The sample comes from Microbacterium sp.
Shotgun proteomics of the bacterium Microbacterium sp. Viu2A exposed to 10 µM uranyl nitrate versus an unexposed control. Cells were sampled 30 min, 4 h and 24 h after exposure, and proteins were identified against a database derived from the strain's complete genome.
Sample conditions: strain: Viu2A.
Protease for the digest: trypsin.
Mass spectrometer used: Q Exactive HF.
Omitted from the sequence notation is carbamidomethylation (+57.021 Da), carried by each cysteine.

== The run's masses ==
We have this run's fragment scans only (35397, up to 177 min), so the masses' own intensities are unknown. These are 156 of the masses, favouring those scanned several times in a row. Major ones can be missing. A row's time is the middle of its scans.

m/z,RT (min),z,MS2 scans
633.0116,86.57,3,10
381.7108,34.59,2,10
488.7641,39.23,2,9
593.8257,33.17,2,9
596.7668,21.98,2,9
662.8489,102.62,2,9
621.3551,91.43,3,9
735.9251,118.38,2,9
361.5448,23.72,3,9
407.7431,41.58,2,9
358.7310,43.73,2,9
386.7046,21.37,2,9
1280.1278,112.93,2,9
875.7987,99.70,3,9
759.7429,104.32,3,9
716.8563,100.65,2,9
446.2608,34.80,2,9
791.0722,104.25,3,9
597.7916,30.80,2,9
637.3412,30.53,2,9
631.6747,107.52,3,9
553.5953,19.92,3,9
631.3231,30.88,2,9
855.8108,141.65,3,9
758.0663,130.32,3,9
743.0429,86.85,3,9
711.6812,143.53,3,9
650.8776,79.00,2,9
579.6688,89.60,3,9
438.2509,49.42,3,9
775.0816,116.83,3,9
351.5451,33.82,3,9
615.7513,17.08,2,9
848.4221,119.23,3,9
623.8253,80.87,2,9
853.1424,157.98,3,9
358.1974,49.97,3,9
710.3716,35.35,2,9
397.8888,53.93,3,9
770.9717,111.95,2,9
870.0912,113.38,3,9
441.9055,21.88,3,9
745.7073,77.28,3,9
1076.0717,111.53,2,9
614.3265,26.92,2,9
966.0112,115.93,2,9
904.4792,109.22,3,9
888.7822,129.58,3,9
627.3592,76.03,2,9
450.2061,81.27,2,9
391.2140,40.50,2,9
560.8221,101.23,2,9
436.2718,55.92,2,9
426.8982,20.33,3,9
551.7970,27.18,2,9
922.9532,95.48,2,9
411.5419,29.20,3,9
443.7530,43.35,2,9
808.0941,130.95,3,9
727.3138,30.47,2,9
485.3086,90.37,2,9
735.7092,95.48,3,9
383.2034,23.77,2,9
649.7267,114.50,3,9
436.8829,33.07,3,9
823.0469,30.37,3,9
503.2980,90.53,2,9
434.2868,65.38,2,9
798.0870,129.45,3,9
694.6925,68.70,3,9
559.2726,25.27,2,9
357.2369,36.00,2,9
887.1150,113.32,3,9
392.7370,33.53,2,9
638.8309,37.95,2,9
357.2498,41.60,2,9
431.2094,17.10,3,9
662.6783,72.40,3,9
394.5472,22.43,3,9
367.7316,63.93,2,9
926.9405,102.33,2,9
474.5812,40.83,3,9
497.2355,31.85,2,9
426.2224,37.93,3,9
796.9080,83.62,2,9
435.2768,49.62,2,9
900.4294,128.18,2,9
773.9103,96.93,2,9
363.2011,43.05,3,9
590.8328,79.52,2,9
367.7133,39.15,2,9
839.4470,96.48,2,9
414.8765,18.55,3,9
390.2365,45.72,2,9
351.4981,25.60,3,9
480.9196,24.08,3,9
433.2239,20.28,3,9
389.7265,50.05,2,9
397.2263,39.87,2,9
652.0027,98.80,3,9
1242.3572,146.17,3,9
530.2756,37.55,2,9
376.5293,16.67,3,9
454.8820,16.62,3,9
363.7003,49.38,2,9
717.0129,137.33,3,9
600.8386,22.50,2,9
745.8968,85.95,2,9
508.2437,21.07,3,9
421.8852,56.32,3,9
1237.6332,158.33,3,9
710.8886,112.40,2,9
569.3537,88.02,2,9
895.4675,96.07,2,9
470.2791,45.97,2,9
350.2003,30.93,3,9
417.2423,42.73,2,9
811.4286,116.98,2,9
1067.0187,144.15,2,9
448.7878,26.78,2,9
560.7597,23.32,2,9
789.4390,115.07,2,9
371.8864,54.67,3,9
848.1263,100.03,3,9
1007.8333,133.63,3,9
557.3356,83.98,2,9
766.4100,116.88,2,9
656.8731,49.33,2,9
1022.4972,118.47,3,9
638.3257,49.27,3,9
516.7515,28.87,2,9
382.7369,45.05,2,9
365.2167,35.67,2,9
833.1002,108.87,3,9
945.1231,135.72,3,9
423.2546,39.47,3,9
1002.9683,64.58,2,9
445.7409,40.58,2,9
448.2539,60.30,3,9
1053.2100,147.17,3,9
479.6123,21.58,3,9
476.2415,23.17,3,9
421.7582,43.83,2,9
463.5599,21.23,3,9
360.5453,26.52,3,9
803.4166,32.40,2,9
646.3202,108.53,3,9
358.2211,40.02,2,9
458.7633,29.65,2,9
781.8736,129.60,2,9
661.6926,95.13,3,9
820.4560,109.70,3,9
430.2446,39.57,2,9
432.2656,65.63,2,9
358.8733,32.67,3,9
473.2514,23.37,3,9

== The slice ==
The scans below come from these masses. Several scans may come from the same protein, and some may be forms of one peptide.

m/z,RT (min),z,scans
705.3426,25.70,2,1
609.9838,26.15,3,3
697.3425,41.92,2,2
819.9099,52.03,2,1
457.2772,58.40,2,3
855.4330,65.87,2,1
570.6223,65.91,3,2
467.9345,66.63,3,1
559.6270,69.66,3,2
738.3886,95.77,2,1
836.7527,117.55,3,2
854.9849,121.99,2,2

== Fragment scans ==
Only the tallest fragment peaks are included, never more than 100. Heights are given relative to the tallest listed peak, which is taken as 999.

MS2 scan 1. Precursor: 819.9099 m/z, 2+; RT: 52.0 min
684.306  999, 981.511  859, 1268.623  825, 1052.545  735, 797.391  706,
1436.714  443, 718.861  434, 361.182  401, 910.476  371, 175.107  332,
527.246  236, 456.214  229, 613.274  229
Possible peptides:
* TTPASEAALIAHDERG (very strong)
Fragment ions: 361.182: y3 | 613.274: y5 | 684.306: y6 | 797.391: y7 | 910.476: y8 | 981.511: y9 | 1052.545: y10 | 1268.623: y12 | 1436.714: y14 | 718.861: y14^2+ | 175.107: a2 | 527.246: internal PASEAA

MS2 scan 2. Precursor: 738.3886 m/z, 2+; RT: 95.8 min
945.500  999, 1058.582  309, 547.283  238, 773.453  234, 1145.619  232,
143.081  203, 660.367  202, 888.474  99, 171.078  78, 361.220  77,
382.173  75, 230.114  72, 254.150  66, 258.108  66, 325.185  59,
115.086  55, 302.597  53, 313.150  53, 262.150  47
Possible peptides:
* AASTSIGDLLGEVSR (very strong)
Fragment ions: 262.150: y2 | 361.220: y3 | 547.283: y5 | 660.367: y6 | 773.453: y7 | 888.474: y8 | 945.500: y9 | 1058.582: y10 | 1145.619: y11 | 143.081: b2 | 230.114: b3 | 313.150: b4-18 | 115.086: a2

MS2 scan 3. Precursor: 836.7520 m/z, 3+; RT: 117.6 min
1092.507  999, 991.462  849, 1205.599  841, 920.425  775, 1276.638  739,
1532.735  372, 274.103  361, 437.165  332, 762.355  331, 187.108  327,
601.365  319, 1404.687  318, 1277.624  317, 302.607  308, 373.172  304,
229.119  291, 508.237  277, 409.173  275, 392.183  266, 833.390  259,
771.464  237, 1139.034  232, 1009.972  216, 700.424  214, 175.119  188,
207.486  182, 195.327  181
Possible peptides:
* VSADYIDLVQQALTASAAHEYSR (very strong)
Fragment ions: 175.119: y1 | 762.355: y6 | 833.390: y7 | 920.425: y8 | 991.462: y9 | 1092.507: y10 | 1205.599: y11 | 1276.638: y12 | 1404.687: y13 | 1532.735: y14 | 187.108: b2 | 373.172: b4 | 229.119: internal ID | 274.103: internal SAD | 392.183: internal DYI | 437.165: internal SADY

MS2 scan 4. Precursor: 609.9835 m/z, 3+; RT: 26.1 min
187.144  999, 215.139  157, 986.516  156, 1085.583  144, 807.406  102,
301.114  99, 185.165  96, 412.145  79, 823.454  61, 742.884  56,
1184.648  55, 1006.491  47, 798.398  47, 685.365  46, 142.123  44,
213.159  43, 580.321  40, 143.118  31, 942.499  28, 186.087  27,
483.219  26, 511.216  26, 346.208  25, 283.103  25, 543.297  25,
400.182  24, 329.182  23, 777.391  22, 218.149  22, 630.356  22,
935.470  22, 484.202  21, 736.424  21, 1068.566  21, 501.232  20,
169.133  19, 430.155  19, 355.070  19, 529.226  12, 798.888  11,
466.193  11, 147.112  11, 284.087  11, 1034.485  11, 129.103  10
Possible peptides: unidentified

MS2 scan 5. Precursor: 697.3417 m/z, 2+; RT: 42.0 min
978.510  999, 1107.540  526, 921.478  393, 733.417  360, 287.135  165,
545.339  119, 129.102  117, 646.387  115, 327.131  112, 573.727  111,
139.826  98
Possible peptides:
* AGGTEGGMSTGTVLR (strong)
Fragment ions: 545.339: y5 | 646.387: y6 | 733.417: y7 | 921.478: y9 | 978.510: y10 | 1107.540: y11 | 287.135: b4

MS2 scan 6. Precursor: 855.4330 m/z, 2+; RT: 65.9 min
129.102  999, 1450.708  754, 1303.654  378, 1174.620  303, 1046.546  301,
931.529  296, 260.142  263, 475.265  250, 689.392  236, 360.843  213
Possible peptides:
* MKFEQDELTISGGVR (very strong)
Fragment ions: 475.265: y5 | 689.392: y7 | 931.529: y9 | 1046.546: y10 | 1174.620: y11 | 1303.654: y12 | 1450.708: y13 | 260.142: b2

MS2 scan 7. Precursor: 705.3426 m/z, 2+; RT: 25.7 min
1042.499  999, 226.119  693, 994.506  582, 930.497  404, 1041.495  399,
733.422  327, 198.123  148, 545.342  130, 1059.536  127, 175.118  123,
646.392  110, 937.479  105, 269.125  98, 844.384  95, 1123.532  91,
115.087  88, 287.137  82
Compared with scan 5, this peptide measures about 16.00 Da heavier. The peaks in common include that scan's b4, y5, y6 and y7. Shifted by that mass: scan 5's y9 to 937.479, y10 to 994.506, y11 to 1123.532.
Possible peptides:
* AGGTEGGM(ox)STGTVLR (strong)
Fragment ions: 175.118: y1 | 545.342: y5 | 646.392: y6 | 733.422: y7 | 937.479: y9 | 994.506: y10 | 1123.532: y11 | 287.137: b4 | 930.497: y10-64 | 269.125: b4-18

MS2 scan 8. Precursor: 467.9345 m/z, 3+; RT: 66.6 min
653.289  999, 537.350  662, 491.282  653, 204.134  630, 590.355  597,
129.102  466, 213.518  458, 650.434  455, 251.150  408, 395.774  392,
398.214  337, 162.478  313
Possible peptides:
* VRPLALVDYEAR (strong)
Fragment ions: 653.289: y5 | 537.350: b5 | 650.434: b6

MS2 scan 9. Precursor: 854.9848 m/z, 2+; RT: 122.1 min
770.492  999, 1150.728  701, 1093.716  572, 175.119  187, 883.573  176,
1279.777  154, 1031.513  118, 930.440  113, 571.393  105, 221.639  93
Possible peptides:
* SGLGDEGPLIGAAALVLR (strong)
Fragment ions: 175.119: y1 | 571.393: y5 | 770.492: y8 | 883.573: y9 | 1093.716: y11 | 1150.728: y12 | 1279.777: y13

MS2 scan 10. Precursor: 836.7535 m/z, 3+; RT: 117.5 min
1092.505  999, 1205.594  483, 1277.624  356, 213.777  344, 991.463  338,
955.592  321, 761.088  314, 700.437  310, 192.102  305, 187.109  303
The same precursor as scan 3 and at about the same time. The peaks in common include scan 3's b2, y9, y10 and y11.
Possible peptides:
* VSADYIDLVQQALTASAAHEYSR (weak)
Fragment ions: 991.463: y9 | 1092.505: y10 | 1205.594: y11 | 187.109: b2

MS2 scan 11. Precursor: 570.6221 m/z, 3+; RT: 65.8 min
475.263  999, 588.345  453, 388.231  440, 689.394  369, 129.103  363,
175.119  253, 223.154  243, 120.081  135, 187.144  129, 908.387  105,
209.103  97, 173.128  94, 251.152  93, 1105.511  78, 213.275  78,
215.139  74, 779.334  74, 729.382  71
Possible peptides:
* MKFEQDELTISGGVR (very strong)
Fragment ions: 175.119: y1 | 388.231: y4 | 475.263: y5 | 588.345: y6 | 689.394: y7 | 779.334: b6 | 908.387: b7 | 187.144: internal LT-28 | 215.139: internal LT | 120.081: F immonium

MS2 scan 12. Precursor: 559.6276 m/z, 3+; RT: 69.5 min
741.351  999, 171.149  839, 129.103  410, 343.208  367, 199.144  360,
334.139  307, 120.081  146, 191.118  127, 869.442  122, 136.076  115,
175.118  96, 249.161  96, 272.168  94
Possible peptides:
* VVAFDYLKPGEDAPR (strong)
Fragment ions: 175.118: y1 | 272.168: y2 | 343.208: y3 | 741.351: y7 | 869.442: y8 | 199.144: b2 | 171.149: a2 | 334.139: internal AFD | 120.081: F immonium | 136.076: Y immonium

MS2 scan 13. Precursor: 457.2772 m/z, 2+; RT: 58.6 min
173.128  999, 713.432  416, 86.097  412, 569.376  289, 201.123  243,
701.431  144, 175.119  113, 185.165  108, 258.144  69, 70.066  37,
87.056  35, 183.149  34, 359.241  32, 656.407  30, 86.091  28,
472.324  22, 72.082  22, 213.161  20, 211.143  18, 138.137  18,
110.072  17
Possible peptides:
* SLGSPIALR (very strong)
Fragment ions: 175.119: y1 | 359.241: y3 | 472.324: y4 | 569.376: y5 | 656.407: y6 | 713.432: y7 | 201.123: b2 | 258.144: b3 | 173.128: a2 | 183.149: internal PI-28 | 211.143: internal PI | 70.066: P immonium | 86.097: L/I immonium

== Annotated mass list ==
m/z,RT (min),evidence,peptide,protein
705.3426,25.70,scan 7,AGGTEGGM(ox)STGTVLR,aroC
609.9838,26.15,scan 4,unknown,-
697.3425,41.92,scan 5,AGGTEGGMSTGTVLR,aroC
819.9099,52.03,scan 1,TTPASEAALIAHDERG,aroC
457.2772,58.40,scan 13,SLGSPIALR,aroC
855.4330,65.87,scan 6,MKFEQDELTISGGVR,aroC
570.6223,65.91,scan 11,MKFEQDELTISGGVR,aroC
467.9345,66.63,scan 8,VRPLALVDYEAR,WYL domain-containing protein (A0AAD3X508)
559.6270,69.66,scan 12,VVAFDYLKPGEDAPR,WYL domain-containing protein (A0AAD3X508)
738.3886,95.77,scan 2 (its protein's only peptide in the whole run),AASTSIGDLLGEVSR,Transporter (A0A4Y4BEI5) (rests on one peptide)
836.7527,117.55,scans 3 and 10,VSADYIDLVQQALTASAAHEYSR,ROK family protein (A0AAD3X4N7)
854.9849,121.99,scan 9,SGLGDEGPLIGAAALVLR,ROK family protein (A0AAD3X4N7)

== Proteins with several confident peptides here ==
- Scans 1, 5, 6, 7, 11 and 13: 4 peptides of Chorismate synthase (aroC, A0AAJ5VEA1, Microbacterium maritypicum). These scans cover residues 50-64, 68-76, 294-308 and 394-409 of its 409 residues.
- Scans 3 and 9: 2 peptides of ROK family protein (F6W70_01065, A0AAD3X4N7, Microbacterium maritypicum). These scans cover residues 254-276 and 283-300 of its 300 residues. Scan 10 may belong here too.
- Scans 8 and 12: 2 peptides of WYL domain-containing protein (F6W70_08145, A0AAD3X508, Microbacterium maritypicum). These scans cover residues 168-182 and 186-197 of its 330 residues.